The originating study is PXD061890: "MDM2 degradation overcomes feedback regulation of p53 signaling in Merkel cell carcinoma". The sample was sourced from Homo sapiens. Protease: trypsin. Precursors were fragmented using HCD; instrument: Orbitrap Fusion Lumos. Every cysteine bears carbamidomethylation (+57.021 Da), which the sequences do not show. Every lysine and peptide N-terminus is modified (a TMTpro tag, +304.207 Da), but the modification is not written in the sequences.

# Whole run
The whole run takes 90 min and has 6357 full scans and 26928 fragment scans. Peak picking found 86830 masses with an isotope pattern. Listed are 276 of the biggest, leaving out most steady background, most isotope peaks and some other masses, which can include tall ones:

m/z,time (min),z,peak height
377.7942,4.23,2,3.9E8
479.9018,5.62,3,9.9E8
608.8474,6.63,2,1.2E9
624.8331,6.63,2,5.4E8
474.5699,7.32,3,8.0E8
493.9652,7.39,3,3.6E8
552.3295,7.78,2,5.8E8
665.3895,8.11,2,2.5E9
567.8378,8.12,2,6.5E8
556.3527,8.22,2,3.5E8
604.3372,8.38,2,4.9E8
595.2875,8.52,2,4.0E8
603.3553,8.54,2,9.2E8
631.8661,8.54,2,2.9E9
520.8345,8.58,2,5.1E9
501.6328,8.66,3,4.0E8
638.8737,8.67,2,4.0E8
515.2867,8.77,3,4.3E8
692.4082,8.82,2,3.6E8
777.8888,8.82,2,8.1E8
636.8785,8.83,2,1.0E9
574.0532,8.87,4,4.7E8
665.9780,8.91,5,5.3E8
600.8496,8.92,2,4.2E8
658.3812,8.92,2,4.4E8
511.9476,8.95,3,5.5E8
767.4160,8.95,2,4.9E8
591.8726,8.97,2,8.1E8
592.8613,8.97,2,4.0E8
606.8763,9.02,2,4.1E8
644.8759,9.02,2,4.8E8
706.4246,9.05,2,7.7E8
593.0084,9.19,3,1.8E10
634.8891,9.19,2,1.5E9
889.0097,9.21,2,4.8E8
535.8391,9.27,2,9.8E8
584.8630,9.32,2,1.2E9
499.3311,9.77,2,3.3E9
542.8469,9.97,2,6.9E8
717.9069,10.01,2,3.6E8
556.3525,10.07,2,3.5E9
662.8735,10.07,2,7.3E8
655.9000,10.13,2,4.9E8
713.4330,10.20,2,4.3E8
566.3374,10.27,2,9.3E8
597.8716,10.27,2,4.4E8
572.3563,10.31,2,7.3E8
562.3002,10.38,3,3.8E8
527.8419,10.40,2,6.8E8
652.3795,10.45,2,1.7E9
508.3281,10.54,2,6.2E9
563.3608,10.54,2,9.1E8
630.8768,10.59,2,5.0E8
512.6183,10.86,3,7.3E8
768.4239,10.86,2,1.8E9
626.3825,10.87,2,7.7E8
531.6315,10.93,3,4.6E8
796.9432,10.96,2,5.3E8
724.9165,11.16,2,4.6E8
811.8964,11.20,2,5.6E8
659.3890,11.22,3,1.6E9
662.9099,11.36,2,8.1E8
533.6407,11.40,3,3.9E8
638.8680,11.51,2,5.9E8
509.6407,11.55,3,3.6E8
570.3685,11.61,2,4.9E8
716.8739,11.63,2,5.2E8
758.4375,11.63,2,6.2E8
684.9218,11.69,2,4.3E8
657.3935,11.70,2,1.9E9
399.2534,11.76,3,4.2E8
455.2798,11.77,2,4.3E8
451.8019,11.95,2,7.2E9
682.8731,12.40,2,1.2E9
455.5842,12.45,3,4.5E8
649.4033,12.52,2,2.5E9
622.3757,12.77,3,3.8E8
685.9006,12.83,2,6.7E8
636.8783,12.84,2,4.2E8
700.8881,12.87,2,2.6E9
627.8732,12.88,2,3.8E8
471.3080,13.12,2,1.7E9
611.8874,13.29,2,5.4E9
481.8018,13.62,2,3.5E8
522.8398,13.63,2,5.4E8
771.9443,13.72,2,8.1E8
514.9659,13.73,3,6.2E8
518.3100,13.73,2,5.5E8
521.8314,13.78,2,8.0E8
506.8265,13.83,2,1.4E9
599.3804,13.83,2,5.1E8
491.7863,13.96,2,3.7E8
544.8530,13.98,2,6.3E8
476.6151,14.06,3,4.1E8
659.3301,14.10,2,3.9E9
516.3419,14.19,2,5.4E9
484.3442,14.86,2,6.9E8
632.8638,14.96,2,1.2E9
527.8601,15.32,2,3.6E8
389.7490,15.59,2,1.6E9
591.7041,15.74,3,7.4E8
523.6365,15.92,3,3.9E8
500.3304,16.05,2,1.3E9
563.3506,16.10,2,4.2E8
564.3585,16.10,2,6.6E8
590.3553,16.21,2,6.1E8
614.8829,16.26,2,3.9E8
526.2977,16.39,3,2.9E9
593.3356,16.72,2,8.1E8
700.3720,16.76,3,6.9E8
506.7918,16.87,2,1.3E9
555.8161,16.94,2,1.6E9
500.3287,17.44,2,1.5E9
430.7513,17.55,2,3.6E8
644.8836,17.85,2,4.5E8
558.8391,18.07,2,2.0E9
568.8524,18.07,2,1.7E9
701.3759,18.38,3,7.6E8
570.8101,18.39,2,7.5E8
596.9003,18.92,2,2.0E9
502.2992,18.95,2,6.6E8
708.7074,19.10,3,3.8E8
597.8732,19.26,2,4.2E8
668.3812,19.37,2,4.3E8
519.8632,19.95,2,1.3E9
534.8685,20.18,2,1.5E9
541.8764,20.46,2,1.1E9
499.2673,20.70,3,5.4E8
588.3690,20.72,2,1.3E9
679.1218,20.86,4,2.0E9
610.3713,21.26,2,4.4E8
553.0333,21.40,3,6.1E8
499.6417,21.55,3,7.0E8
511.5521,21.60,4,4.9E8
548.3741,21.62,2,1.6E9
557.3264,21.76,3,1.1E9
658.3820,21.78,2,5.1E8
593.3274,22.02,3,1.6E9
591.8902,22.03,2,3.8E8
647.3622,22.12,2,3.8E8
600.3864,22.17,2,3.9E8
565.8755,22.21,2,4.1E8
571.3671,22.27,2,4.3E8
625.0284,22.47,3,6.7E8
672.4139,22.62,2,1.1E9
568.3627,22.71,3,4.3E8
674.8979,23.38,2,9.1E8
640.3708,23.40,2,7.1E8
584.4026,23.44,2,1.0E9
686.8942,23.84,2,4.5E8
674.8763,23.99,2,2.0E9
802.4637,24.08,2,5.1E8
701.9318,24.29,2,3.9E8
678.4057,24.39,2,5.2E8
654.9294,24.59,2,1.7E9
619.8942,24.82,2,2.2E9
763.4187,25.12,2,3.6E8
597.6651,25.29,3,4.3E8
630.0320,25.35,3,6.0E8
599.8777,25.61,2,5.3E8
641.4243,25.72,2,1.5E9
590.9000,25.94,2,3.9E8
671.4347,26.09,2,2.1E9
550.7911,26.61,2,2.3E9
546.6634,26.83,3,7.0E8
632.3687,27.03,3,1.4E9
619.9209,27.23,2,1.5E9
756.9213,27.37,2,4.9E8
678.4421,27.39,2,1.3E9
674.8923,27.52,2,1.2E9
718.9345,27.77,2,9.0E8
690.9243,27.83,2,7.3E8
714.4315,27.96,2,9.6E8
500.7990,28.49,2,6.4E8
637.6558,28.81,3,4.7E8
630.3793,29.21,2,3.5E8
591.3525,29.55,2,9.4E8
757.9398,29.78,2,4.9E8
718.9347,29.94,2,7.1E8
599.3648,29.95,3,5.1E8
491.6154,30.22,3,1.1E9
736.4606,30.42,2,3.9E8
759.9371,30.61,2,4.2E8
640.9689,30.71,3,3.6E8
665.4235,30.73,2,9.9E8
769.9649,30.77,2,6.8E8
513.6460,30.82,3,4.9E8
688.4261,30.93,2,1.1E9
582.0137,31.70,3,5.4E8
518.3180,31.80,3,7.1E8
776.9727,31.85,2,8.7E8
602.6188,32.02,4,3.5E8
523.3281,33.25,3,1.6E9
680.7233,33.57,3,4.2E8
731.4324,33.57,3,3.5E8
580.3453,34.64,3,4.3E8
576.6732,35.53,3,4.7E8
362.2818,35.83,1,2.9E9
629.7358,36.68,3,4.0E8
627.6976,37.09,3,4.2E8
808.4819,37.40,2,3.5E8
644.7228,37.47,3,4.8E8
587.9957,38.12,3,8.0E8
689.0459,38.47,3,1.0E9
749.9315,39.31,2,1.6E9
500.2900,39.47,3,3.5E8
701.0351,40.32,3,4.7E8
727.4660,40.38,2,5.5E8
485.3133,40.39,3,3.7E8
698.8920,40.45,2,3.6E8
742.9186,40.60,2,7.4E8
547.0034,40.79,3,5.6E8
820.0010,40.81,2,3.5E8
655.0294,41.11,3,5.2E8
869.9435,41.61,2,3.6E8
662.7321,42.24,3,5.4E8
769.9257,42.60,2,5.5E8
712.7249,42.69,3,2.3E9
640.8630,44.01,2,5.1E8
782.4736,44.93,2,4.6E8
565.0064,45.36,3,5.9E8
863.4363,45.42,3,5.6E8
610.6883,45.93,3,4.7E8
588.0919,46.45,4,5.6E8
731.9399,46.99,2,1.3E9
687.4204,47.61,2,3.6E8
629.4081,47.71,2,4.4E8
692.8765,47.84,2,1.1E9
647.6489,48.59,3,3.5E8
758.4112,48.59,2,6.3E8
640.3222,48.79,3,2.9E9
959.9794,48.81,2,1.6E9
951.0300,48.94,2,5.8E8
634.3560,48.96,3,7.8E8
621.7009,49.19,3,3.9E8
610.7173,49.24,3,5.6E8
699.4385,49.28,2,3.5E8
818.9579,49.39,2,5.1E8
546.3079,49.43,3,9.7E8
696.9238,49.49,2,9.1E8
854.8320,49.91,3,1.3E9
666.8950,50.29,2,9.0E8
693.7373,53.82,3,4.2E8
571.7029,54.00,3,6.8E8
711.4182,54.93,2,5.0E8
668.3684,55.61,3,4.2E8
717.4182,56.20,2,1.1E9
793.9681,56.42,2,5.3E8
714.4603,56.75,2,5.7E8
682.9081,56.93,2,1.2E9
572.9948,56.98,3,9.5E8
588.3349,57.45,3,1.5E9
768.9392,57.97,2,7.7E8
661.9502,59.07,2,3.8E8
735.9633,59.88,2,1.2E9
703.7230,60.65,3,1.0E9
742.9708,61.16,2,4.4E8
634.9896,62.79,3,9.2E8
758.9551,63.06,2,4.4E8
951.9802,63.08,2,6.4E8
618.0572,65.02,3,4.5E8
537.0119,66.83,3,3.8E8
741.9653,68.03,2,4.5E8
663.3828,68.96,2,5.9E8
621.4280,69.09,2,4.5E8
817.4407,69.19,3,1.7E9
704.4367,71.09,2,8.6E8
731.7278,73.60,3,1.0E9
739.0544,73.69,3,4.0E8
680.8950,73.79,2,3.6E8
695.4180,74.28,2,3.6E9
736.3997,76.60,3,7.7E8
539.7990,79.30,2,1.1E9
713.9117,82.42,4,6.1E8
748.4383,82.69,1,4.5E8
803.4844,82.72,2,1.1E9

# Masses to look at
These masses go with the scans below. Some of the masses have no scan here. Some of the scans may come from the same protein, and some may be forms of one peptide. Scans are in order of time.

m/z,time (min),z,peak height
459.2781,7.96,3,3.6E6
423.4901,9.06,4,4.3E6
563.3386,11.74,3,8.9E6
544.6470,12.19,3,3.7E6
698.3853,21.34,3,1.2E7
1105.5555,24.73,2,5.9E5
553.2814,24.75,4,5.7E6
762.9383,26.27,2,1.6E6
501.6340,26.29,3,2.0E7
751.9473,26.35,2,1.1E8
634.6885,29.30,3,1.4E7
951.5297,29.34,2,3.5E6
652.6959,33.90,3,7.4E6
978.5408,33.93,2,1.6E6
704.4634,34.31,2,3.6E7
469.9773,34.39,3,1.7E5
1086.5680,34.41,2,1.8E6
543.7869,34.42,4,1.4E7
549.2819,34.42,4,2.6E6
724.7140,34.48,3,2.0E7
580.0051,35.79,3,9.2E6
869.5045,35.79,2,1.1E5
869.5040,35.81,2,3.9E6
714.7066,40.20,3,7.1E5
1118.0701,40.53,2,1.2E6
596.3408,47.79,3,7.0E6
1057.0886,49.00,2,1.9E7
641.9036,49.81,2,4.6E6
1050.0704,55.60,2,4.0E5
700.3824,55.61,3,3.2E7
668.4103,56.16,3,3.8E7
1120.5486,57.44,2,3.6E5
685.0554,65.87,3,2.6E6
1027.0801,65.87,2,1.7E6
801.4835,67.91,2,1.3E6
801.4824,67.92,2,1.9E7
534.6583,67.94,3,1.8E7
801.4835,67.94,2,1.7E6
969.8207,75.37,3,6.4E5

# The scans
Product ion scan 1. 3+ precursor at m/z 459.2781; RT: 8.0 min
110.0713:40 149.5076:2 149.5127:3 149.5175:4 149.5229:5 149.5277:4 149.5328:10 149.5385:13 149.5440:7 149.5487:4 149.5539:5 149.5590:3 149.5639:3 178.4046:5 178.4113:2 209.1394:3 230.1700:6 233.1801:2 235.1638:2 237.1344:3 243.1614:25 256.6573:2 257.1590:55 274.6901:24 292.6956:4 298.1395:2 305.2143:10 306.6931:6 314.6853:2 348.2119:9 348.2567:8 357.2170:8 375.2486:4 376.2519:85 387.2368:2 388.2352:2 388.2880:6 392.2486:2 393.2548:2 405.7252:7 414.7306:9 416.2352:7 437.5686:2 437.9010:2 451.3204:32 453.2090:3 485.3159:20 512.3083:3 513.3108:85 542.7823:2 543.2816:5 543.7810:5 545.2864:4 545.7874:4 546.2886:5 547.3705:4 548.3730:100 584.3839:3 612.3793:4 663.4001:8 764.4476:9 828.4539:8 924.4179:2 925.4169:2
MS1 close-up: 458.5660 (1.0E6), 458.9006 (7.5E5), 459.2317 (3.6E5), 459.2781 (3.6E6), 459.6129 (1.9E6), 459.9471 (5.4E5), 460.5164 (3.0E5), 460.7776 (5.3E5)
Fragment annotation:
451.3204 → y1
548.3730 → y2
274.6901 → y2(2+)
663.4001 → y3
764.4476 → y4
376.2519 → b1
513.3108 → b2
257.1590 → b2(2+)
612.3793 → b3
306.6931 → b3(2+)
357.2170 → b4(2+)
828.4539 → b5
414.7306 → b5(2+)
348.2119 → b4-H2O(2+)
405.7252 → b5-H2O(2+)
348.2567 → a1
485.3159 → a2
584.3839 → a3
209.1394 → internal-HV-CO
237.1344 → internal-HV
453.2090 → internal-HVTD
110.0713 → imm(H)
305.2143 → tag ion
Peptide: AHVTDPK (firm)
Source protein: Nesprin-2 (SYNE2, Q8WXH0)

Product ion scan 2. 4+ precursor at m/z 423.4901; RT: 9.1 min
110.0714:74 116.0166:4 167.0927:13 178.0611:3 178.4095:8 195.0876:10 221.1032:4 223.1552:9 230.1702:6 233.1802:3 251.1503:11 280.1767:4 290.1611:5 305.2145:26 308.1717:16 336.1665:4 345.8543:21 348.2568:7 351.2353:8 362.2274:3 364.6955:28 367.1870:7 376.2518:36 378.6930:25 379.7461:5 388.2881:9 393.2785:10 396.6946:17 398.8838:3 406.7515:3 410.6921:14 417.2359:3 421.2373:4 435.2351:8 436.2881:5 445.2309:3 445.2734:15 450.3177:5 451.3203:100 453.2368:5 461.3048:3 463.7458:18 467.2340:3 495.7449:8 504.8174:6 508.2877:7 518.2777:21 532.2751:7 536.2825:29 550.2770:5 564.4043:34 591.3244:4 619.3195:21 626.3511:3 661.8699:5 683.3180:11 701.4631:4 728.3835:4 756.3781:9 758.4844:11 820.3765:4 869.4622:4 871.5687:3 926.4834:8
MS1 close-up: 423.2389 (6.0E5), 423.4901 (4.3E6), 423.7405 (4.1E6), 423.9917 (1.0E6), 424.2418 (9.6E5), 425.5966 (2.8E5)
Fragment annotation:
451.3203 → y1
564.4043 → y2
701.4631 → y3
351.2353 → y3(2+)
758.4844 → y4
379.7461 → y4(2+)
871.5687 → y5
436.2881 → y5(2+)
504.8174 → y6(2+)
376.2518 → b1
536.2825 → b2
683.3180 → b3
820.3765 → b4
410.6921 → b4(2+)
467.2340 → b5(2+)
495.7449 → b6(2+)
619.3195 → b3-CH4SO
756.3781 → b4-CH4SO
869.4622 → b5-CH4SO
926.4834 → b6-CH4SO
348.2568 → a1
508.2877 → a2
167.0927 → internal-GH-CO
195.0876 → internal-GH
223.1552 → internal-HL-CO
251.1503 → internal-HL
308.1717 → internal-HLG
445.2309 → internal-HLGH
110.0714 → imm(H)
305.2145 → tag ion
Peptide: ACM[+15.9949]HLGHLK (firm)
Source protein: Protein FAM83G (FAM83G, A6ND36)

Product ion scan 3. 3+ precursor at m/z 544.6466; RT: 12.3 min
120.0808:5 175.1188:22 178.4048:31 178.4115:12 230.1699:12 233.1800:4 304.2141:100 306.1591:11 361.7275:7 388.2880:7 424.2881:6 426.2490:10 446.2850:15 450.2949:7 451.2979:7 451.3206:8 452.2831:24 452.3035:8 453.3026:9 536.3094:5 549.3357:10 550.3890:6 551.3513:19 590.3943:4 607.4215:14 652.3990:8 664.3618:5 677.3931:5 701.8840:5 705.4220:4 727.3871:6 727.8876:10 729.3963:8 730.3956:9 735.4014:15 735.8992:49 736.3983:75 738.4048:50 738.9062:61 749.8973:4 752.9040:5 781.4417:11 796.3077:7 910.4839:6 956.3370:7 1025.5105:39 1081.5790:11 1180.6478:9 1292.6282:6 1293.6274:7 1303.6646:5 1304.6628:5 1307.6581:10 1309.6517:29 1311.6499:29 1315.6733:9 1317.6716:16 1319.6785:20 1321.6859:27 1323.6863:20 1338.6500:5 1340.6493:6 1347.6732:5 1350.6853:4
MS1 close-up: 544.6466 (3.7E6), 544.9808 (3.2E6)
Fragment annotation:
175.1188 → y1
607.4215 → y2
304.2141 → y2(2+)
361.7275 → y3(2+)
426.2490 → y4(2+)
1081.5790 → y6
1180.6478 → y7
452.2831 → b1
551.3513 → b2
652.3990 → b3
781.4417 → b4
910.4839 → b5
1025.5105 → b6
590.3943 → y2-NH3
705.4220 → y3-NH3
424.2881 → a1
120.0808 → imm(F)
Peptide: FVTEEDKR (firm)
Source protein: Eukaryotic initiation factor 4A-II (EIF4A2, Q14240)

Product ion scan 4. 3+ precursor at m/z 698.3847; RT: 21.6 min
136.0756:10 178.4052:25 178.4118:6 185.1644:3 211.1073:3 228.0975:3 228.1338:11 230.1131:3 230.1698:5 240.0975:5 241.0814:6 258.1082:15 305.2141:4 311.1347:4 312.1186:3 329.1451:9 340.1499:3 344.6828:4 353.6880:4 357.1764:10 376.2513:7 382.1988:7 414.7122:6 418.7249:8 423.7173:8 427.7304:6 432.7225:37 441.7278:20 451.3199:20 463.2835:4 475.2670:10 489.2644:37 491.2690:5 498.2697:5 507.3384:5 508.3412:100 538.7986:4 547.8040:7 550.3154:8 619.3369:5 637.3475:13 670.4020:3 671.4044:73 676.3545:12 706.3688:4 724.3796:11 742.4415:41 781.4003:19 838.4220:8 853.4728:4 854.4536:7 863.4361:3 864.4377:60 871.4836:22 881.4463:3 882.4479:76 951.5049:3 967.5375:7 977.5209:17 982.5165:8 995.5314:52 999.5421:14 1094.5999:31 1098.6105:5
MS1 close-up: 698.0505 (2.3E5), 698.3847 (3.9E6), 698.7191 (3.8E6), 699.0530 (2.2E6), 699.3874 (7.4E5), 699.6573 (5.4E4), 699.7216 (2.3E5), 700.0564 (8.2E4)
Fragment annotation:
451.3199 → y1
508.3412 → y2
671.4044 → y3
742.4415 → y4
871.4836 → y5
999.5421 → y6
1098.6105 → y7
376.2513 → b1
463.2835 → b2
550.3154 → b3
637.3475 → b4
724.3796 → b5
781.4003 → b6
882.4479 → b7
995.5314 → b8
1094.5999 → b9
853.4728 → y5-H2O
854.4536 → y5-NH3
427.7304 → y5-NH3(2+)
982.5165 → y6-NH3
491.2690 → y6-H2O(2+)
619.3369 → b4-H2O
706.3688 → b5-H2O
864.4377 → b7-H2O
977.5209 → b8-H2O
967.5375 → a8
228.1338 → internal-VQ
230.1131 → internal-QE-CO
240.0975 → internal-QE-H2O
258.1082 → internal-QE
311.1347 → internal-QEA-H2O
329.1451 → internal-QEA
357.1764 → internal-VQE
136.0756 → imm(Y)
305.2141 → tag ion
Peptide: ASSSSGTIVQEAYGK (firm)
Source protein: Nesprin-2 (SYNE2, Q8WXH0)

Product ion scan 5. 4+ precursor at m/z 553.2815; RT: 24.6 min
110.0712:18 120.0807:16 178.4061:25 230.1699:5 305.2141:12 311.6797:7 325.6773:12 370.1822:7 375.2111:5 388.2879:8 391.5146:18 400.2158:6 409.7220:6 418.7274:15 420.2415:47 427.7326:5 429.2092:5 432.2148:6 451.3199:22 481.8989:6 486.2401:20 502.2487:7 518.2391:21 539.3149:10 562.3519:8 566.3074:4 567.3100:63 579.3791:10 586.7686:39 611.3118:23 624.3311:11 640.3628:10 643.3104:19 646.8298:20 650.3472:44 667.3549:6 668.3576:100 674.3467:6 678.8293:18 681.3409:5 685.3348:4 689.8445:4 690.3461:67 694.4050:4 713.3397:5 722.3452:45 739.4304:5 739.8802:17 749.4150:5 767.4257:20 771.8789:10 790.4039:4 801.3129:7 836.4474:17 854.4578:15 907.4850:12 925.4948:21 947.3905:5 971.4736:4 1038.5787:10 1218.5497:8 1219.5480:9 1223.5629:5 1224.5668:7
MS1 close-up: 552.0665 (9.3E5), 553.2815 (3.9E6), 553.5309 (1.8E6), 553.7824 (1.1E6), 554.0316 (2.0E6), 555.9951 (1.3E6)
Fragment annotation:
451.3199 → y1
579.3791 → y2
432.2148 → y4(2+)
518.2391 → y6(2+)
586.7686 → y7(2+)
391.5146 → y7(3+)
643.3104 → y8(2+)
429.2092 → y8(3+)
678.8293 → y9(2+)
722.3452 → y10(2+)
481.8989 → y10(3+)
771.8789 → y11(2+)
420.2415 → b1
567.3100 → b2
668.3576 → b3
767.4257 → b4
854.4578 → b5
925.4948 → b6
1038.5787 → b7
674.3467 → b10(2+)
562.3519 → y2-NH3
400.2158 → y4-CH4SO(2+)
971.4736 → y6-CH4SO
486.2401 → y6-CH4SO(2+)
611.3118 → y8-CH4SO(2+)
646.8298 → y9-CH4SO(2+)
690.3461 → y10-CH4SO(2+)
713.3397 → y10-H2O(2+)
739.8802 → y11-CH4SO(2+)
650.3472 → b3-H2O
749.4150 → b4-H2O
836.4474 → b5-H2O
907.4850 → b6-H2O
539.3149 → a2
640.3628 → a3
739.4304 → a4
110.0712 → imm(H)
120.0807 → imm(F)
305.2141 → tag ion
Peptide: DFTVSALHGDM[+15.9949]DQK and a sodium ion in place of a proton (+21.982 Da), position not fixed by the fragments (good)
Source protein: Eukaryotic initiation factor 4A-II (EIF4A2, Q14240)

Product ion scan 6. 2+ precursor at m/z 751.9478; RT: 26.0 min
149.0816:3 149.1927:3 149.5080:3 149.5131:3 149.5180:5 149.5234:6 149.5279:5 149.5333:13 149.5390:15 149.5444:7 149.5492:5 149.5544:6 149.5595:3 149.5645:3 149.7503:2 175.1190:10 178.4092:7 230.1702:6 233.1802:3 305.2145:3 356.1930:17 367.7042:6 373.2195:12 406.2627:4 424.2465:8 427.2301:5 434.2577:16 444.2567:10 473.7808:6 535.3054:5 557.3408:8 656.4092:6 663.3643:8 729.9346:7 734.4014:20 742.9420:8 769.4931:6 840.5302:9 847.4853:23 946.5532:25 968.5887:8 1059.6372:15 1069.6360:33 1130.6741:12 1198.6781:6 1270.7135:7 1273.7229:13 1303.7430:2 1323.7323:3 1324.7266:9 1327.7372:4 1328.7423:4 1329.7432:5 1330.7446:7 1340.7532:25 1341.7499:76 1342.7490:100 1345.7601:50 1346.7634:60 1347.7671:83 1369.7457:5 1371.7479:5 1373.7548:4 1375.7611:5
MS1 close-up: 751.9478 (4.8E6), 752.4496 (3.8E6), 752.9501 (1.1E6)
Fragment annotation:
175.1190 → y1
373.2195 → y3
444.2567 → y4
557.3408 → y5
656.4092 → y6
769.4931 → y7
840.5302 → y8
968.5887 → y9
1069.6360 → y10
434.2577 → b1
535.3054 → b2
663.3643 → b3
734.4014 → b4
847.4853 → b5
946.5532 → b6
1059.6372 → b7
1130.6741 → b8
356.1930 → y3-NH3
427.2301 → y4-NH3
406.2627 → a1
742.9420 → parent-H2O(2+)
305.2145 → tag ion
Peptide: ETQALVLAPTR (firm)
Source protein: Eukaryotic initiation factor 4A-II (EIF4A2, Q14240)

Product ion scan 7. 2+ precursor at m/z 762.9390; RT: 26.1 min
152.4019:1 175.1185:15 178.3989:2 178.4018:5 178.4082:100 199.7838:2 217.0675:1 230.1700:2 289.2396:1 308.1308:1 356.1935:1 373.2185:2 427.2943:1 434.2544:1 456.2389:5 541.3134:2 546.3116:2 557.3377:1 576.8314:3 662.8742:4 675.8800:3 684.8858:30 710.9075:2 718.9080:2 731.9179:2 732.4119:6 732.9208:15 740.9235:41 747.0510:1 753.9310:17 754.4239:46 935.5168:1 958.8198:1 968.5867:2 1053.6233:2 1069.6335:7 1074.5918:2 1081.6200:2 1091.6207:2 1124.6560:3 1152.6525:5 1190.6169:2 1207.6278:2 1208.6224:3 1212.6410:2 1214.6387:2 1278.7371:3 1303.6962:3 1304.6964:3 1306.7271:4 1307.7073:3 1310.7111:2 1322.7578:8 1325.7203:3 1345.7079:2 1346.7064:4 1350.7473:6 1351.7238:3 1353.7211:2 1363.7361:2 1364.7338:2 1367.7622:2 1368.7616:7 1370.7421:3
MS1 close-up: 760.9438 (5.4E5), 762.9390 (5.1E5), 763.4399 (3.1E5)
Compared with scan 6, this peptide measures about 21.98 Da heavier. Recurring here: scan 6's y1, y3, y5, y9 and y10. Shifted by that mass: scan 6's b1 to 456.2389, b7 to 1081.6200, b8 to 1152.6525.
Fragment annotation:
175.1185 → y1
373.2185 → y3
557.3377 → y5
968.5867 → y9
1069.6335 → y10
456.2389 → b1
1081.6200 → b7
1152.6525 → b8
1350.7473 → b10
356.1935 → y3-NH3
1053.6233 → a7
1124.6560 → a8
1322.7578 → a10
753.9310 → parent-H2O(2+)
754.4239 → parent-NH3(2+)
Peptide: ETQALVLAPTR, carrying a sodium ion in place of a proton (+21.982 Da) at an undetermined site (fair)
Source protein: Eukaryotic initiation factor 4A-II (EIF4A2, Q14240), if the peptide is right

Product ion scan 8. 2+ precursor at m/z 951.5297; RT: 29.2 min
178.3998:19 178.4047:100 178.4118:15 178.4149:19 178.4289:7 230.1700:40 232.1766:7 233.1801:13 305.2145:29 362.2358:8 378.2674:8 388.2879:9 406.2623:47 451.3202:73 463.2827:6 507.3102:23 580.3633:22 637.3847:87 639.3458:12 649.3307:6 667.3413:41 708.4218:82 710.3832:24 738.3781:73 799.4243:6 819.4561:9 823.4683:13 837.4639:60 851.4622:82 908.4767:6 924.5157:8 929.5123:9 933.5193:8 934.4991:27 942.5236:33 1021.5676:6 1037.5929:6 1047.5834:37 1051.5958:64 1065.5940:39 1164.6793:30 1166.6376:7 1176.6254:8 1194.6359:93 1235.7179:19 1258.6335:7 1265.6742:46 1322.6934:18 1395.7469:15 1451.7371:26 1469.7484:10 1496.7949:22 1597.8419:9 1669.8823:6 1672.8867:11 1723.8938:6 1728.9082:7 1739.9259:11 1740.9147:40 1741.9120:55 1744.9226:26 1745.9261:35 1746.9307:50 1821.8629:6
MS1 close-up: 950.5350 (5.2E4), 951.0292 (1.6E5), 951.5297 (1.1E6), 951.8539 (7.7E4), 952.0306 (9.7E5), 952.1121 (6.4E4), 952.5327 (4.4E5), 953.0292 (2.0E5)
Fragment annotation:
451.3202 → y1
580.3633 → y2
637.3847 → y3
708.4218 → y4
837.4639 → y5
1051.5958 → y7
1164.6793 → y8
1235.7179 → y9
1395.7469 → y10
1496.7949 → y11
406.2623 → b1
507.3102 → b2
667.3413 → b3
738.3781 → b4
851.4622 → b5
1065.5940 → b7
1194.6359 → b8
1265.6742 → b9
1322.6934 → b10
1451.7371 → b11
819.4561 → y5-H2O
933.5193 → y6-NH3
649.3307 → b3-H2O
934.4991 → b6-H2O
1047.5834 → b7-H2O
1176.6254 → b8-H2O
378.2674 → a1
639.3458 → a3
710.3832 → a4
823.4683 → a5
1037.5929 → a7
1166.6376 → a8
942.5236 → parent-H2O(2+)
305.2145 → tag ion
Peptide: TTCALTLEAGEK (firm)
Source protein: Nesprin-2 (SYNE2, Q8WXH0)

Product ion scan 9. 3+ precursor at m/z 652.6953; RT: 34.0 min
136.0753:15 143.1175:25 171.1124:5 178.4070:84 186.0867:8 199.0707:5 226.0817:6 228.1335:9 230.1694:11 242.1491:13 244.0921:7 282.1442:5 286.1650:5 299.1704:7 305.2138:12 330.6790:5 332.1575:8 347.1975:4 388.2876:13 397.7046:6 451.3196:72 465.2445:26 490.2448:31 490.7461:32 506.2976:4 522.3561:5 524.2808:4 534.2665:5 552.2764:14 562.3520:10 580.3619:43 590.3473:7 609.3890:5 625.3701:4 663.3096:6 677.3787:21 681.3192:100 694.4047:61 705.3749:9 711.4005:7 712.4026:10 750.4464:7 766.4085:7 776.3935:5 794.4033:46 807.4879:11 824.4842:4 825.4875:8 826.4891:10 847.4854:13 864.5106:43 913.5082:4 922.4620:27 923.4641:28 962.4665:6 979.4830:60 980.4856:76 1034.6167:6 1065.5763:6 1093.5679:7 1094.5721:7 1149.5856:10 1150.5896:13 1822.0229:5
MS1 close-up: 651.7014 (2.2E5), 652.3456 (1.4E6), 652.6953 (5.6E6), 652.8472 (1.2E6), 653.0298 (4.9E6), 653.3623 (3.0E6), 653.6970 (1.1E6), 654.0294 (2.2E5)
Fragment annotation:
451.3196 → y1
580.3619 → y2
694.4047 → y3
807.4879 → y4
864.5106 → y5
1034.6167 → y7
465.2445 → b1
552.2764 → b2
681.3192 → b3
794.4033 → b4
922.4620 → b5
979.4830 → b6
1149.5856 → b8
562.3520 → y2-H2O
677.3787 → y3-NH3
847.4854 → y5-NH3
534.2665 → b2-H2O
663.3096 → b3-H2O
776.3935 → b4-H2O
524.2808 → a2
766.4085 → a4
143.1175 → internal-GI-CO
171.1124 → internal-GI
186.0867 → internal-QG
226.0817 → internal-NE-H2O
228.1335 → internal-LN
242.1491 → internal-LQ
244.0921 → internal-NE
299.1704 → internal-LQG
305.2138 → tag ion
923.4641 → b5 13C
1150.5896 → b8 13C
Peptide: CSELQGIGLNEK (firm)
Source protein: Nesprin-2 (SYNE2, Q8WXH0)

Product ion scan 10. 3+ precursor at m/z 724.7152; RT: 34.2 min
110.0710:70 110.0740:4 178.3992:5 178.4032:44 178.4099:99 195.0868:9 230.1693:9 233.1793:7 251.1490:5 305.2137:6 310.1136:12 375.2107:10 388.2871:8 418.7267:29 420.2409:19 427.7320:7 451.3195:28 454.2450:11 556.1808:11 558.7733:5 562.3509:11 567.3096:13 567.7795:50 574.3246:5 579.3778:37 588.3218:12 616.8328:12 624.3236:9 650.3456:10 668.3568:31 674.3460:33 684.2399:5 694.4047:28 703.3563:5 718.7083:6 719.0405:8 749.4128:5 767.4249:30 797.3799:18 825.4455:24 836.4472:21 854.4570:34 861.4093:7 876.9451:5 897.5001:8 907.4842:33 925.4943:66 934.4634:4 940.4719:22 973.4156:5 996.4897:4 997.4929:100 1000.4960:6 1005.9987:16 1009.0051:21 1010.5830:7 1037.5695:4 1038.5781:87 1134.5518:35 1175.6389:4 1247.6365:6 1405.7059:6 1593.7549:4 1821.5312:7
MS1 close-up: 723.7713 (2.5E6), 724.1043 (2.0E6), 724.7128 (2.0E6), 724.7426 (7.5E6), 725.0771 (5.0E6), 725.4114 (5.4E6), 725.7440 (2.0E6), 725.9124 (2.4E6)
Compared with scan 5, this peptide measures about 37.97 Da lighter. Recurring here: that scan's b3, b4, b5, b6, b7, b10(2+), y1 and y2. Moved by the same mass, divided by the ion's charge: that scan's y7(2+) to 567.7795, y8(2+) to 624.3236, y10(2+) to 703.3563.
Fragment annotation:
451.3195 → y1
579.3778 → y2
694.4047 → y3
825.4455 → y4
940.4719 → y5
997.4929 → y6
1134.5518 → y7
567.7795 → y7(2+)
1247.6365 → y8
624.3236 → y8(2+)
1405.7059 → y10
703.3563 → y10(2+)
876.9451 → y13(2+)
420.2409 → b1
567.3096 → b2
668.3568 → b3
767.4249 → b4
854.4570 → b5
925.4943 → b6
1038.5781 → b7
1175.6389 → b8
588.3218 → b8(2+)
616.8328 → b9(2+)
674.3460 → b10(2+)
1593.7549 → b12
797.3799 → b12(2+)
861.4093 → b13(2+)
562.3509 → y2-NH3
558.7733 → y7-H2O(2+)
650.3456 → b3-H2O
749.4128 → b4-H2O
836.4472 → b5-H2O
907.4842 → b6-H2O
897.5001 → a6
1010.5830 → a7
718.7083 → parent-H2O(3+)
719.0405 → parent-NH3(3+)
195.0868 → internal-HG
251.1490 → internal-LH
310.1136 → internal-HGD
110.0710 → imm(H)
305.2137 → tag ion
Peptide: DFTVSALHGDMDQK (firm)
Source protein: Eukaryotic initiation factor 4A-II (EIF4A2, Q14240)

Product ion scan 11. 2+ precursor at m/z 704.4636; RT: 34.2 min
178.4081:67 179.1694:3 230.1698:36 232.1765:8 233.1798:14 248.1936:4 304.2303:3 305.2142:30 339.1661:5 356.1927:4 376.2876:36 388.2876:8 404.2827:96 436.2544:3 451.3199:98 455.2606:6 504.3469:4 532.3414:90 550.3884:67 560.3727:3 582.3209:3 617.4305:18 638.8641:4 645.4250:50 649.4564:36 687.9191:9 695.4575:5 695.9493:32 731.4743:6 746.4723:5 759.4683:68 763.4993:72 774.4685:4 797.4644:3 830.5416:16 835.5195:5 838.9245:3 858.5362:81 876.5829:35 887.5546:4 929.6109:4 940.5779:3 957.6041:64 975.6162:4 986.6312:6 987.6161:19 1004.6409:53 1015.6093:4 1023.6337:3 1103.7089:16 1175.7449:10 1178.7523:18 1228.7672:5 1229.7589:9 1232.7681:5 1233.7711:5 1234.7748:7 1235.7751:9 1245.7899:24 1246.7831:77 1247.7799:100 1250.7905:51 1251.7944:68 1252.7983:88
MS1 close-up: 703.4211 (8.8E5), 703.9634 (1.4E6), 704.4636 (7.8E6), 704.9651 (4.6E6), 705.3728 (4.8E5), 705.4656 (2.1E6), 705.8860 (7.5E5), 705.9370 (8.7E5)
Fragment annotation:
451.3199 → y1
550.3884 → y2
649.4564 → y3
763.4993 → y4
876.5829 → y5
1004.6409 → y6
404.2827 → b1
532.3414 → b2
645.4250 → b3
759.4683 → b4
858.5362 → b5
957.6041 → b6
746.4723 → y4-NH3
987.6161 → y6-NH3
940.5779 → b6-NH3
376.2876 → a1
504.3469 → a2
617.4305 → a3
731.4743 → a4
830.5416 → a5
929.6109 → a6
695.4575 → parent-H2O(2+)
695.9493 → parent-NH3(2+)
356.1927 → internal-QIN
455.2606 → internal-QINV
305.2142 → tag ion
Peptide: VQINVVK (firm)
Source protein: Nesprin-2 (SYNE2, Q8WXH0)

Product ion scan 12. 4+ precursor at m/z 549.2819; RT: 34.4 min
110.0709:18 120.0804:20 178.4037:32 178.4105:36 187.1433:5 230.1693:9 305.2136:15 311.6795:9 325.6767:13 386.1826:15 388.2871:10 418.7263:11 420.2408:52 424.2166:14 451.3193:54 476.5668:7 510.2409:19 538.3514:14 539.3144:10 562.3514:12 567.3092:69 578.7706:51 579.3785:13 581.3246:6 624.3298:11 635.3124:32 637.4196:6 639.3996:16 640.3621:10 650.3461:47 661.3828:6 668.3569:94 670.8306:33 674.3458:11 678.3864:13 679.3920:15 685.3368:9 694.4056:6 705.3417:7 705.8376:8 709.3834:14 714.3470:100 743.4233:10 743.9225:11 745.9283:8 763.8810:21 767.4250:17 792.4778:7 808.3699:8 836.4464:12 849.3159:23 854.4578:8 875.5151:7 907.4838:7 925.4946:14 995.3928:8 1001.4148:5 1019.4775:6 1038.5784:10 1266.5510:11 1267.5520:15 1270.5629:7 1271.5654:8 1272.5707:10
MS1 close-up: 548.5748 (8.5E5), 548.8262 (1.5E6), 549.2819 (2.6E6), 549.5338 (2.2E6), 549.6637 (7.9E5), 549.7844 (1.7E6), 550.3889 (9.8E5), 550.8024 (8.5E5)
Compared with scan 5, the neutral mass is about 16.00 Da lighter. Shared peaks include that scan's b2, b3, b4, b5, b6, b7, y1 and y2. Shifted by that mass, divided by the ion's charge: scan 5's y6(2+) to 510.2409, y7(2+) to 578.7706, y7(3+) to 386.1826, y8(2+) to 635.3124, y9(2+) to 670.8306.
Fragment annotation:
451.3193 → y1
579.3785 → y2
694.4056 → y3
1019.4775 → y6
510.2409 → y6(2+)
578.7706 → y7(2+)
386.1826 → y7(3+)
635.3124 → y8(2+)
670.8306 → y9(2+)
714.3470 → y10(2+)
476.5668 → y10(3+)
763.8810 → y11(2+)
420.2408 → b1
567.3092 → b2
668.3569 → b3
767.4250 → b4
854.4578 → b5
925.4946 → b6
1038.5784 → b7
685.3368 → b10(2+)
808.3699 → b12(2+)
562.3514 → y2-NH3
705.3417 → y10-H2O(2+)
705.8376 → y10-NH3(2+)
650.3461 → b3-H2O
836.4464 → b5-H2O
907.4838 → b6-H2O
539.3144 → a2
640.3621 → a3
110.0709 → imm(H)
120.0804 → imm(F)
305.2136 → tag ion
Peptide: DFTVSALHGDMDQK with a sodium ion in place of a proton (+21.982 Da); the site is not settled (good)
Source protein: Eukaryotic initiation factor 4A-II (EIF4A2, Q14240)

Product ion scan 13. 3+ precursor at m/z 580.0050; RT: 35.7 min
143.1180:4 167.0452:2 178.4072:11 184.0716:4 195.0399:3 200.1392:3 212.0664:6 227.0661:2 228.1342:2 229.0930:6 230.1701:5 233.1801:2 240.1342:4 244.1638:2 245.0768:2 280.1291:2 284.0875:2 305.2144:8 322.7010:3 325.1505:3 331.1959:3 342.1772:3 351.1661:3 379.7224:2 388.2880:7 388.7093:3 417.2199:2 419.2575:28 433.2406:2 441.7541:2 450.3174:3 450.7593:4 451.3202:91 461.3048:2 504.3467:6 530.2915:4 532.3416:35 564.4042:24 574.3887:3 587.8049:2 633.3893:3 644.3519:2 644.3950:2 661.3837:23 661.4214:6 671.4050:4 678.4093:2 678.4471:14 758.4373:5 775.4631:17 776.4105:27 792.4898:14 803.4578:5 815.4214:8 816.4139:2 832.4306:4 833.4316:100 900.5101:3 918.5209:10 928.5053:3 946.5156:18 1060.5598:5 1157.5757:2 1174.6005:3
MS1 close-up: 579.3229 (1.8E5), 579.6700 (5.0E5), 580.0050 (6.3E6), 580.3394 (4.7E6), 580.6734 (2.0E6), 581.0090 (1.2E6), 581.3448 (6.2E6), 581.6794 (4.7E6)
Fragment annotation:
451.3202 → y1
564.4042 → y2
678.4471 → y3
792.4898 → y4
419.2575 → b1
532.3416 → b2
661.3837 → b3
776.4105 → b4
833.4316 → b5
946.5156 → b6
1060.5598 → b7
1174.6005 → b8
661.4214 → y3-NH3
775.4631 → y4-NH3
644.3519 → b3-NH3
815.4214 → b5-H2O
816.4139 → b5-NH3
928.5053 → b6-H2O
1157.5757 → b8-NH3
504.3467 → a2
633.3893 → a3
918.5209 → a6
200.1392 → internal-IN-CO
227.0661 → internal-ED-H2O
228.1342 → internal-IN
229.0930 → internal-NN
245.0768 → internal-ED
342.1772 → internal-INN
305.2144 → tag ion
Peptide: NLEDGINNLK (firm)
Source protein: Nesprin-2 (SYNE2, Q8WXH0)

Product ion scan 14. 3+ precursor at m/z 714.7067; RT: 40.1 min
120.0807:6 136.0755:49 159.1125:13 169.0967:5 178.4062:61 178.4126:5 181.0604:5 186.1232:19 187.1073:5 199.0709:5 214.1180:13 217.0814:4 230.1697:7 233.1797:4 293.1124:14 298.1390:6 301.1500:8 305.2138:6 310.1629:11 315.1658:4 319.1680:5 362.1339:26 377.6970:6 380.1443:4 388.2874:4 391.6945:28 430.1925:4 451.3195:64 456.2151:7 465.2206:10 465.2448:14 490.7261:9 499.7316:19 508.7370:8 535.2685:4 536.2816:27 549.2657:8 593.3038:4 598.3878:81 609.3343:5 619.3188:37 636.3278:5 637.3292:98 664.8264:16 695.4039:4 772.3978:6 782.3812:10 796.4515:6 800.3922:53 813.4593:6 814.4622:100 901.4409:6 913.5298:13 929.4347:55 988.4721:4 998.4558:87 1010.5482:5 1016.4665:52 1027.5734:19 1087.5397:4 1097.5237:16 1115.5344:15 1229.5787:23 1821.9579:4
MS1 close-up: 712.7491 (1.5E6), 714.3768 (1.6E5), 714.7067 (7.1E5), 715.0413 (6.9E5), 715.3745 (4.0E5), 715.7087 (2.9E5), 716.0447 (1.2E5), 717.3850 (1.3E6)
Fragment annotation:
451.3195 → y1
598.3878 → y2
814.4622 → y4
913.5298 → y5
1027.5734 → y6
465.2448 → b1
536.2816 → b2
637.3292 → b3
800.3922 → b4
929.4347 → b5
1016.4665 → b6
1115.5344 → b7
1229.5787 → b8
695.4039 → y3-H2O
796.4515 → y4-H2O
1010.5482 → y6-NH3
619.3188 → b3-H2O
782.3812 → b4-H2O
998.4558 → b6-H2O
1097.5237 → b7-H2O
609.3343 → a3
772.3978 → a4
901.4409 → a5
988.4721 → a6
1087.5397 → a7
159.1125 → internal-SV-CO
169.0967 → internal-SV-H2O
186.1232 → internal-VN-CO
187.1073 → internal-SV
199.0709 → internal-ES-H2O
214.1180 → internal-VN
217.0814 → internal-ES
293.1124 → internal-YE
301.1500 → internal-SVN
315.1658 → internal-NVT
362.1339 → internal-YES-H2O
380.1443 → internal-YES
430.1925 → internal-ESVN
120.0807 → imm(F)
136.0755 → imm(Y)
305.2138 → tag ion
Peptide: CATYESVNVTDFK (firm)
Source protein: Nesprin-2 (SYNE2, Q8WXH0)

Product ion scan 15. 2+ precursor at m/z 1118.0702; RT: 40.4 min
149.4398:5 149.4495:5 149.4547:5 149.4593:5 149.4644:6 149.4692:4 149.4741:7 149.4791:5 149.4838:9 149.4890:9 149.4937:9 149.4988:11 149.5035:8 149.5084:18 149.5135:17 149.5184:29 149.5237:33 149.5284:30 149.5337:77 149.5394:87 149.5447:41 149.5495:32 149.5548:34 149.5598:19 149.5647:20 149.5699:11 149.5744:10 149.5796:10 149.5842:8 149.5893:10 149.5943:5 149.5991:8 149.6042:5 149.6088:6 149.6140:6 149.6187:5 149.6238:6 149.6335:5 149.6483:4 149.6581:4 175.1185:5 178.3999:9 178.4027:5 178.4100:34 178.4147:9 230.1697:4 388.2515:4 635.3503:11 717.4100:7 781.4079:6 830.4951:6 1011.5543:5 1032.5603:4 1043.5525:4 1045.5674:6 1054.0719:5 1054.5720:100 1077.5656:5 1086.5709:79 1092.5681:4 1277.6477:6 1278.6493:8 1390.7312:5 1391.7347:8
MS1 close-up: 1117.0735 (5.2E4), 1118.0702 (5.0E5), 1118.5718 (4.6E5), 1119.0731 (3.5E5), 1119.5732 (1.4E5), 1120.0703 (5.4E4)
Fragment annotation:
175.1185 → y1
635.3503 → y5
781.4079 → b4
1092.5681 → y10-CH4SO
1277.6477 → y12-CH4SO
1390.7312 → y13-CH4SO
717.4100 → b4-CH4SO
830.4951 → b5-CH4SO
1278.6493 → y12-CH4SO 13C
1391.7347 → y13-CH4SO 13C
Peptide: M[+15.9949]ETVLGQSM[+15.9949]SSLPLSYR (tentative)
Source protein: Nesprin-2 (SYNE2, Q8WXH0), if the peptide is right

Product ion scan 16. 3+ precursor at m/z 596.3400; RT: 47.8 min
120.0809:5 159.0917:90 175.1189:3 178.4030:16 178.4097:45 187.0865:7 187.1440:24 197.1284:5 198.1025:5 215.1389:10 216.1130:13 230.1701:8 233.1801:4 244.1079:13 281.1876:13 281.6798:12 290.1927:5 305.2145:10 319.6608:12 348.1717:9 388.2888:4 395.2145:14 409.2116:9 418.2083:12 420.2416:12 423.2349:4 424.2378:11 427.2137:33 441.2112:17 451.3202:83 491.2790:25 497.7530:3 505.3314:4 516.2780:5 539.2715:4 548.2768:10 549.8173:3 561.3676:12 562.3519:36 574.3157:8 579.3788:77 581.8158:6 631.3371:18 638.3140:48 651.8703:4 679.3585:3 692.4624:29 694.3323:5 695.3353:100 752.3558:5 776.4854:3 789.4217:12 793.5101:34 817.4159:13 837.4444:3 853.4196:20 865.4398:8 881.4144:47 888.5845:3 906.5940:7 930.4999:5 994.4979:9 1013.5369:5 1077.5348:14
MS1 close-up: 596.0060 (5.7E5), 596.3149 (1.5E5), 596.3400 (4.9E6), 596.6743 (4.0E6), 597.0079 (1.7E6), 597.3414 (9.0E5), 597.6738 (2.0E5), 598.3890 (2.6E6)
Fragment annotation:
451.3202 → y1
579.3788 → y2
290.1927 → y2(2+)
692.4624 → y3
793.5101 → y4
906.5940 → y5
420.2416 → b1
491.2790 → b2
638.3140 → b3
695.3353 → b4
881.4144 → b5
994.4979 → b6
561.3676 → y2-H2O
562.3519 → y2-NH3
281.6798 → y2-NH3(2+)
776.4854 → y4-NH3
888.5845 → y5-H2O
574.3157 → b3-CH4SO
631.3371 → b4-CH4SO
817.4159 → b5-CH4SO
930.4999 → b6-CH4SO
1077.5348 → b7-H2O
853.4196 → a5
187.1440 → internal-LT-CO
197.1284 → internal-LT-H2O
215.1389 → internal-LT
216.1130 → internal-GW-CO
244.1079 → internal-GW
159.0917 → imm(W)
305.2145 → tag ion
Peptide: DAM[+15.9949]GWLTLQK (firm)
Source protein: Nesprin-2 (SYNE2, Q8WXH0)

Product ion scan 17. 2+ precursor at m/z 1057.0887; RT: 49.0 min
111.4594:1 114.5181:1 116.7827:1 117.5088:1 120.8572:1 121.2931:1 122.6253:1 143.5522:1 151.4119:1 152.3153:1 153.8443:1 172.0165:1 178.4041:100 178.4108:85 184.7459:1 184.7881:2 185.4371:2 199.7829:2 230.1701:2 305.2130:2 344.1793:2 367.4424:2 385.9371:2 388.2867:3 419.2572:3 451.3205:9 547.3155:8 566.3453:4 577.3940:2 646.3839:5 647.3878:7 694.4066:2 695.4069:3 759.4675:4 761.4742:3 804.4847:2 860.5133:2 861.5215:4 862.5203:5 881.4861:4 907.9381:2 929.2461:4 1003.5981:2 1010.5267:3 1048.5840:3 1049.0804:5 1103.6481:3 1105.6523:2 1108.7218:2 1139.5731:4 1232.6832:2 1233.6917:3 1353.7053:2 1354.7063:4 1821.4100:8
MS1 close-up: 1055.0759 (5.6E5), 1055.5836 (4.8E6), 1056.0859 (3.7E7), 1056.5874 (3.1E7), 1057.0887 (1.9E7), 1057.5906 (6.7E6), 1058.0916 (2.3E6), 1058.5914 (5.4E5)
Fragment annotation:
451.3205 → y1
566.3453 → y2
694.4066 → y3
419.2572 → b1
547.3155 → b2
646.3839 → b3
759.4675 → b4
860.5133 → b5
305.2130 → tag ion
647.3878 → b3 13C
695.4069 → y3 13C
861.5215 → b5 13C
862.5203 → b5 13C2
Peptide: NQVLTLEEWQDK as its M+2 isotope (good)
Source protein: Thiopurine S-methyltransferase (TPMT, P51580)

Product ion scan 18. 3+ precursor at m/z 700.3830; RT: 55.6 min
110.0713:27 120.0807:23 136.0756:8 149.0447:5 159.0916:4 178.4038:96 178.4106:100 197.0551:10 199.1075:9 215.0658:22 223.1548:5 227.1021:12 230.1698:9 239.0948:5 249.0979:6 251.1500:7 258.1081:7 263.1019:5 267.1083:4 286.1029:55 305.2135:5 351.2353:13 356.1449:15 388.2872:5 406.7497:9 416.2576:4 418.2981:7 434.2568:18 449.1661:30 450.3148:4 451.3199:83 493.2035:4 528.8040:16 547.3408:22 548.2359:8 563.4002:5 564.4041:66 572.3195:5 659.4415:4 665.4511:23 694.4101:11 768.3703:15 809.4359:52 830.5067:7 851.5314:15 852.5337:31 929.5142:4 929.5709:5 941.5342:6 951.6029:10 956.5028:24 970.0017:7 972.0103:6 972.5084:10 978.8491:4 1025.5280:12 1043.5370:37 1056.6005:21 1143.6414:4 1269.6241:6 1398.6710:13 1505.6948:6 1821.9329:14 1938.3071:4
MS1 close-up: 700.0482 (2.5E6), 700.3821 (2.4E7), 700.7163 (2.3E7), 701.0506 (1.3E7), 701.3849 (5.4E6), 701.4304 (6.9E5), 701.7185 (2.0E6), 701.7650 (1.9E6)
Fragment annotation:
451.3199 → y1
564.4041 → y2
351.2353 → y3(2+)
830.5067 → y4
1056.6005 → y6
528.8040 → y6(2+)
1143.6414 → y7
572.3195 → y7(2+)
434.2568 → b1
547.3408 → b2
694.4101 → b3
809.4359 → b4
956.5028 → b5
1043.5370 → b6
1269.6241 → b8
1398.6710 → b9
768.3703 → b10(2+)
406.7497 → y4-H2O(2+)
941.5342 → y5-H2O
1025.5280 → b6-H2O
199.1075 → internal-PE-CO
223.1548 → internal-HL-CO
227.1021 → internal-PE
249.0979 → internal-EH-H2O
251.1500 → internal-HL
263.1019 → internal-FD
267.1083 → internal-EH
356.1449 → internal-PEE
493.2035 → internal-PEEH
110.0713 → imm(H)
120.0807 → imm(F)
305.2135 → tag ion
Peptide: EIFDFSPEEHLK (firm)
Source protein: Nesprin-2 (SYNE2, Q8WXH0)

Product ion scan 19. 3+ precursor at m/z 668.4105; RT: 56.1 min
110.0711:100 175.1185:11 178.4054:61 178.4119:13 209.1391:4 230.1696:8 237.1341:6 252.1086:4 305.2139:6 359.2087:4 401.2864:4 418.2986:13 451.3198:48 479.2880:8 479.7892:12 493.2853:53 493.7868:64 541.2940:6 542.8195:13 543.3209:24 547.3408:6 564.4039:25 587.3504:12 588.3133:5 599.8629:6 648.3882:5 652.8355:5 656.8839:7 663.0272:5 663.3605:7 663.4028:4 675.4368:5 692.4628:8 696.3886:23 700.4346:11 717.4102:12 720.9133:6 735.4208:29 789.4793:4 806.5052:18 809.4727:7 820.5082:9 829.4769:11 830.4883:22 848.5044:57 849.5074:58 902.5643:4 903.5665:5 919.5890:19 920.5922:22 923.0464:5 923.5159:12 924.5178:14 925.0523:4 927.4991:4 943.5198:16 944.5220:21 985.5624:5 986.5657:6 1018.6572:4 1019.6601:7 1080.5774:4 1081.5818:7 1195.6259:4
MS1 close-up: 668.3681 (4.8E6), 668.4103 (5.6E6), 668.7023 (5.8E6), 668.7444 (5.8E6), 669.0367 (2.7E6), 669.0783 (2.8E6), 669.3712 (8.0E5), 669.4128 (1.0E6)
Fragment annotation:
451.3198 → y1
564.4039 → y2
692.4628 → y3
806.5052 → y4
919.5890 → y5
1018.6572 → y6
418.2986 → b1
547.3408 → b2
648.3882 → b3
735.4208 → b4
848.5044 → b5
985.5624 → b6
493.2853 → b6(2+)
542.8195 → b7(2+)
675.4368 → y3-NH3
789.4793 → y4-NH3
902.5643 → y5-NH3
717.4102 → b4-H2O
830.4883 → b5-H2O
820.5082 → a5
209.1391 → internal-HV-CO
237.1341 → internal-HV
110.0711 → imm(H)
305.2139 → tag ion
493.7868 → b6(2+) 13C
849.5074 → b5 13C
920.5922 → y5 13C
986.5657 → b6 13C
Peptide: LETSLHVLNQIK (firm)
Source protein: Nesprin-2 (SYNE2, Q8WXH0)

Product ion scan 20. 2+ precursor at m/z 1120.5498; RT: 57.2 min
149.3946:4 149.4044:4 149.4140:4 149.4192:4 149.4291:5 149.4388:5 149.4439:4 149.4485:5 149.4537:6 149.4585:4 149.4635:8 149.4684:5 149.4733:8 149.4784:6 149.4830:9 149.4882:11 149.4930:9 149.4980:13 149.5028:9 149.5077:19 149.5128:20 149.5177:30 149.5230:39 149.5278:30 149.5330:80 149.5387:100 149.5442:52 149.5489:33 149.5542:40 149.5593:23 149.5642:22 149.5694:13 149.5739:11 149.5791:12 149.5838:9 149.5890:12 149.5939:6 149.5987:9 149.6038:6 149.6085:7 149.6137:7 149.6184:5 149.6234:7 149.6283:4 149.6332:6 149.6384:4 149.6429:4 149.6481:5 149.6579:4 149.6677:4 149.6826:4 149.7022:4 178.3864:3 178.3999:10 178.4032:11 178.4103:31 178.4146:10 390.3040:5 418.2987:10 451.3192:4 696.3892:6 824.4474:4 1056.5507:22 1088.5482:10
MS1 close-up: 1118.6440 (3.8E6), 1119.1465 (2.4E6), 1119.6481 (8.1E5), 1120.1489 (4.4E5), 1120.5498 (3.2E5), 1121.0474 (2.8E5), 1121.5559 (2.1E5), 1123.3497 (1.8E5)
Fragment annotation:
418.2987 → b1
696.3892 → b3
824.4474 → b4
390.3040 → a1
1088.5482 → parent-CH4SO(2+)
Peptide: IYDQLYDEVNM[+15.9949]M[+15.9949]TIR (tentative)
Source protein: Nesprin-2 (SYNE2, Q8WXH0), if the peptide is right

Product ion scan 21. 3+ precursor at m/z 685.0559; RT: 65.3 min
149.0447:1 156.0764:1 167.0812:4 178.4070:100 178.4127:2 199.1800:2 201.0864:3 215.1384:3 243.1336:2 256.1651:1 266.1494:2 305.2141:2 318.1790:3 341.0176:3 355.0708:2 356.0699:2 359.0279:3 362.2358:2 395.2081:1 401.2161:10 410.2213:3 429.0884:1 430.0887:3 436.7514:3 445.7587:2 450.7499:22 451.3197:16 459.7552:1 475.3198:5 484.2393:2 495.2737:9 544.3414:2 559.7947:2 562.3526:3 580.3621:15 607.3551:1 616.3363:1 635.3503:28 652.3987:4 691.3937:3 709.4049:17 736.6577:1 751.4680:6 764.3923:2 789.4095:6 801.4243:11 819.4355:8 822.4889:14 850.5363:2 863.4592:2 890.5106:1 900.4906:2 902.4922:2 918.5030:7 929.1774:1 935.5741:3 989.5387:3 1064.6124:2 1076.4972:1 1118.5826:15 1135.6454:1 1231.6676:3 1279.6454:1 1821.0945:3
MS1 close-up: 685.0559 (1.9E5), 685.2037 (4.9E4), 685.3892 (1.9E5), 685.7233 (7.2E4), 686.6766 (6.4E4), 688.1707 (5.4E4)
Fragment annotation:
451.3197 → y1
580.3621 → y2
709.4049 → y3
822.4889 → y4
935.5741 → y5
1064.6124 → y6
1135.6454 → y7
362.2358 → b1
475.3198 → b2
635.3503 → b3
819.4355 → b5
918.5030 → b6
989.5387 → b7
1118.5826 → b8
1231.6676 → b9
562.3526 → y2-H2O
691.3937 → y3-H2O
801.4243 → b5-H2O
900.4906 → b6-H2O
607.3551 → a3
890.5106 → a6
201.0864 → internal-AE
215.1384 → internal-EI-CO
243.1336 → internal-EI
484.2393 → internal-PSVAE
305.2141 → tag ion
Peptide: GLCPSVAEIIEEK (firm)
Source protein: Nesprin-2 (SYNE2, Q8WXH0)

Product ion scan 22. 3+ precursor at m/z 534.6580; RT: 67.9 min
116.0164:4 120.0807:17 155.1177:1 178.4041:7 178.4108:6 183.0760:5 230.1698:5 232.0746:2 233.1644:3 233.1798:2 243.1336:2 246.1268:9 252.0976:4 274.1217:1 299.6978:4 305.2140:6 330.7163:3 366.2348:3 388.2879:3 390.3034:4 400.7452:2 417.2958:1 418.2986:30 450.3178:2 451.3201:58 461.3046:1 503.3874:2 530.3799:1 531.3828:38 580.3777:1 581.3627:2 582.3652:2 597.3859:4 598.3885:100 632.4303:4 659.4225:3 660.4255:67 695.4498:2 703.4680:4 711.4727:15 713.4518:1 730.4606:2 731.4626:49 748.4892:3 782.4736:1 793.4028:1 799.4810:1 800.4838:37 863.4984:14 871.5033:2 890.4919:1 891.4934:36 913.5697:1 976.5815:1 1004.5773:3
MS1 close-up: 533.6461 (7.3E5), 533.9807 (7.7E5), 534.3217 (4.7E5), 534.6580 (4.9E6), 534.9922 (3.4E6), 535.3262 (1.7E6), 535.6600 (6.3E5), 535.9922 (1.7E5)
Fragment annotation:
451.3201 → y1
598.3885 → y2
299.6978 → y2(2+)
711.4727 → y3
871.5033 → y4
418.2986 → b1
531.3828 → b2
660.4255 → b3
731.4626 → b4
891.4934 → b5
1004.5773 → b6
580.3777 → y2-H2O
581.3627 → y2-NH3
713.4518 → b4-H2O
390.3034 → a1
503.3874 → a2
632.4303 → a3
703.4680 → a4
863.4984 → a5
976.5815 → a6
232.0746 → internal-AC
243.1336 → internal-LE
246.1268 → internal-CI-CO
274.1217 → internal-CI
120.0807 → imm(F)
305.2140 → tag ion
Peptide: LLEACIFK (firm)
Source protein: Nesprin-2 (SYNE2, Q8WXH0)

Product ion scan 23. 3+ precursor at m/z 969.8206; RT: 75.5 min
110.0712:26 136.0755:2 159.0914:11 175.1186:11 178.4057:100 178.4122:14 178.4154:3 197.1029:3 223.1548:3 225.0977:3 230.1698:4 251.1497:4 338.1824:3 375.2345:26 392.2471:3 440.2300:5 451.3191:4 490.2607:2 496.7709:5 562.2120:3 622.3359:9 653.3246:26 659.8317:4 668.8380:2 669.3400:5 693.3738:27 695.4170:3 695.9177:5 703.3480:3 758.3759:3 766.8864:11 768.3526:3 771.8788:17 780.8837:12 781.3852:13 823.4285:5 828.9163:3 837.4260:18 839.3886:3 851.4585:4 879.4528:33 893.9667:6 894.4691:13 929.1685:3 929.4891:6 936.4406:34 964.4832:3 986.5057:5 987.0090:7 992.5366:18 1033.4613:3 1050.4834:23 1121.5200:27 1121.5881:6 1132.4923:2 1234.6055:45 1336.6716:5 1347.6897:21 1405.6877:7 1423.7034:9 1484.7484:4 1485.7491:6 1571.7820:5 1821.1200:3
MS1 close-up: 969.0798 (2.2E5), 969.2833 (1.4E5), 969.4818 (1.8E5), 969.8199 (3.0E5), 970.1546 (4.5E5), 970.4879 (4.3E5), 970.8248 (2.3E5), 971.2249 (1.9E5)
Fragment annotation:
175.1186 → y1
375.2345 → y3
490.2607 → y4
653.3246 → y5
768.3526 → y6
839.3886 → y7
936.4406 → y8
1050.4834 → y9
1121.5200 → y10
1234.6055 → y11
1347.6897 → y12
1484.7484 → y13
1571.7820 → y14
392.2471 → b1
622.3359 → b3
693.3738 → b4
879.4528 → b5
992.5366 → b6
1121.5881 → b7
1336.6716 → b9
1423.7034 → b10
780.8837 → b11(2+)
837.4260 → b12(2+)
893.9667 → b13(2+)
929.4891 → b14(2+)
986.5057 → b15(2+)
1033.4613 → y9-NH3
1405.6877 → b10-H2O
771.8788 → b11-H2O(2+)
828.9163 → b12-NH3(2+)
851.4585 → a5
197.1029 → internal-SH-CO
223.1548 → internal-HL-CO
225.0977 → internal-SH
251.1497 → internal-HL
338.1824 → internal-SHL
562.2120 → internal-PADYD
110.0712 → imm(H)
136.0755 → imm(Y)
159.0914 → imm(W)
781.3852 → b11(2+) 13C
987.0090 → b15(2+) 13C
1485.7491 → y13 13C
Peptide: STEAWIENTSHLLANPADYDSLR (firm)
Source protein: Nesprin-2 (SYNE2, Q8WXH0)

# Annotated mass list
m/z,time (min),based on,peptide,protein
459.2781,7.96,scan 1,AHVTDPK,SYNE2
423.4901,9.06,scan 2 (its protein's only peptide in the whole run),ACM[+15.9949]HLGHLK,FAM83G (rests on one peptide)
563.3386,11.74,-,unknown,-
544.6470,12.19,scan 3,FVTEEDKR,EIF4A2
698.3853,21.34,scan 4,ASSSSGTIVQEAYGK,SYNE2
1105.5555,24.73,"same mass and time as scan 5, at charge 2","DFTVSALHGDM[+15.9949]DQK plus a sodium ion in place of a proton (+21.982 Da), site not determined",EIF4A2
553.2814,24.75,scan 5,DFTVSALHGDM[+15.9949]DQK with a sodium ion in place of a proton (+21.982 Da) (unlocalised),EIF4A2
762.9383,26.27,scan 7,ETQALVLAPTR with a sodium ion in place of a proton (+21.982 Da) (unlocalised) (uncertain),"EIF4A2, if the peptide is right"
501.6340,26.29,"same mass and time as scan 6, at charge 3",ETQALVLAPTR,EIF4A2
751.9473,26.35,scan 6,ETQALVLAPTR,EIF4A2
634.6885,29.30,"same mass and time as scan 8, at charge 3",TTCALTLEAGEK,SYNE2
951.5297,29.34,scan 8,TTCALTLEAGEK,SYNE2
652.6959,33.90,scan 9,CSELQGIGLNEK,SYNE2
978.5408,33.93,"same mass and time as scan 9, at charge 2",CSELQGIGLNEK,SYNE2
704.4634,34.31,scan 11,VQINVVK,SYNE2
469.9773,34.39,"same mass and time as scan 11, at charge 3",VQINVVK,SYNE2
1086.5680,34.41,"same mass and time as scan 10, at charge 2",DFTVSALHGDMDQK,EIF4A2
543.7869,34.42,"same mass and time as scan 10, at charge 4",DFTVSALHGDMDQK,EIF4A2
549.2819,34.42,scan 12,"DFTVSALHGDMDQK, carrying a sodium ion in place of a proton (+21.982 Da) at an undetermined site",EIF4A2
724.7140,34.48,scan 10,DFTVSALHGDMDQK,EIF4A2
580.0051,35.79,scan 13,NLEDGINNLK,SYNE2
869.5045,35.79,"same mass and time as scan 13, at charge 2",NLEDGINNLK,SYNE2
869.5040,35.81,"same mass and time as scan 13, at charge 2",NLEDGINNLK,SYNE2
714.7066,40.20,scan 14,CATYESVNVTDFK,SYNE2
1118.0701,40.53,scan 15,M[+15.9949]ETVLGQSM[+15.9949]SSLPLSYR (uncertain),"SYNE2, if the peptide is right"
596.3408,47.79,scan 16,DAM[+15.9949]GWLTLQK,SYNE2
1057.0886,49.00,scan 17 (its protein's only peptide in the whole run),NQVLTLEEWQDK as its M+2 isotope,TPMT (rests on one peptide)
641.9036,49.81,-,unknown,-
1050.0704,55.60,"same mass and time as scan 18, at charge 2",EIFDFSPEEHLK,SYNE2
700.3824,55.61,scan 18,EIFDFSPEEHLK,SYNE2
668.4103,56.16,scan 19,LETSLHVLNQIK,SYNE2
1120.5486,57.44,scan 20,IYDQLYDEVNM[+15.9949]M[+15.9949]TIR (uncertain),"SYNE2, if the peptide is right"
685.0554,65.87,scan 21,GLCPSVAEIIEEK,SYNE2
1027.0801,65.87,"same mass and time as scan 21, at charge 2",GLCPSVAEIIEEK,SYNE2
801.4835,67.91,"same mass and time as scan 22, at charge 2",LLEACIFK,SYNE2
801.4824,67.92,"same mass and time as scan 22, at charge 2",LLEACIFK,SYNE2
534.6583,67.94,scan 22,LLEACIFK,SYNE2
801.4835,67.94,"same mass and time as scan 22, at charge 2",LLEACIFK,SYNE2
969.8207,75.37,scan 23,STEAWIENTSHLLANPADYDSLR,SYNE2

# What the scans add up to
- Scans 1, 4, 8, 9, 11, 13, 14, 16, 18, 19, 21, 22 and 23: 13 peptides of Nesprin-2 (SYNE2, Q8WXH0). These scans cover residues 195-207, 301-310, 823-829, 1428-1435, 2701-2710, 3158-3169, 3796-3818, 3917-3928, 4155-4169, 5346-5358, 5586-5597, 5756-5767 and 6687-6693 of its 6885 residues. Scans 15 and 20 may belong here too.
- Scans 3, 5, 6, 10 and 12: 3 peptides of Eukaryotic initiation factor 4A-II (EIF4A2, Q14240). These scans cover residues 101-111, 297-310 and 376-383 of its 407 residues. Scan 7 may belong here too.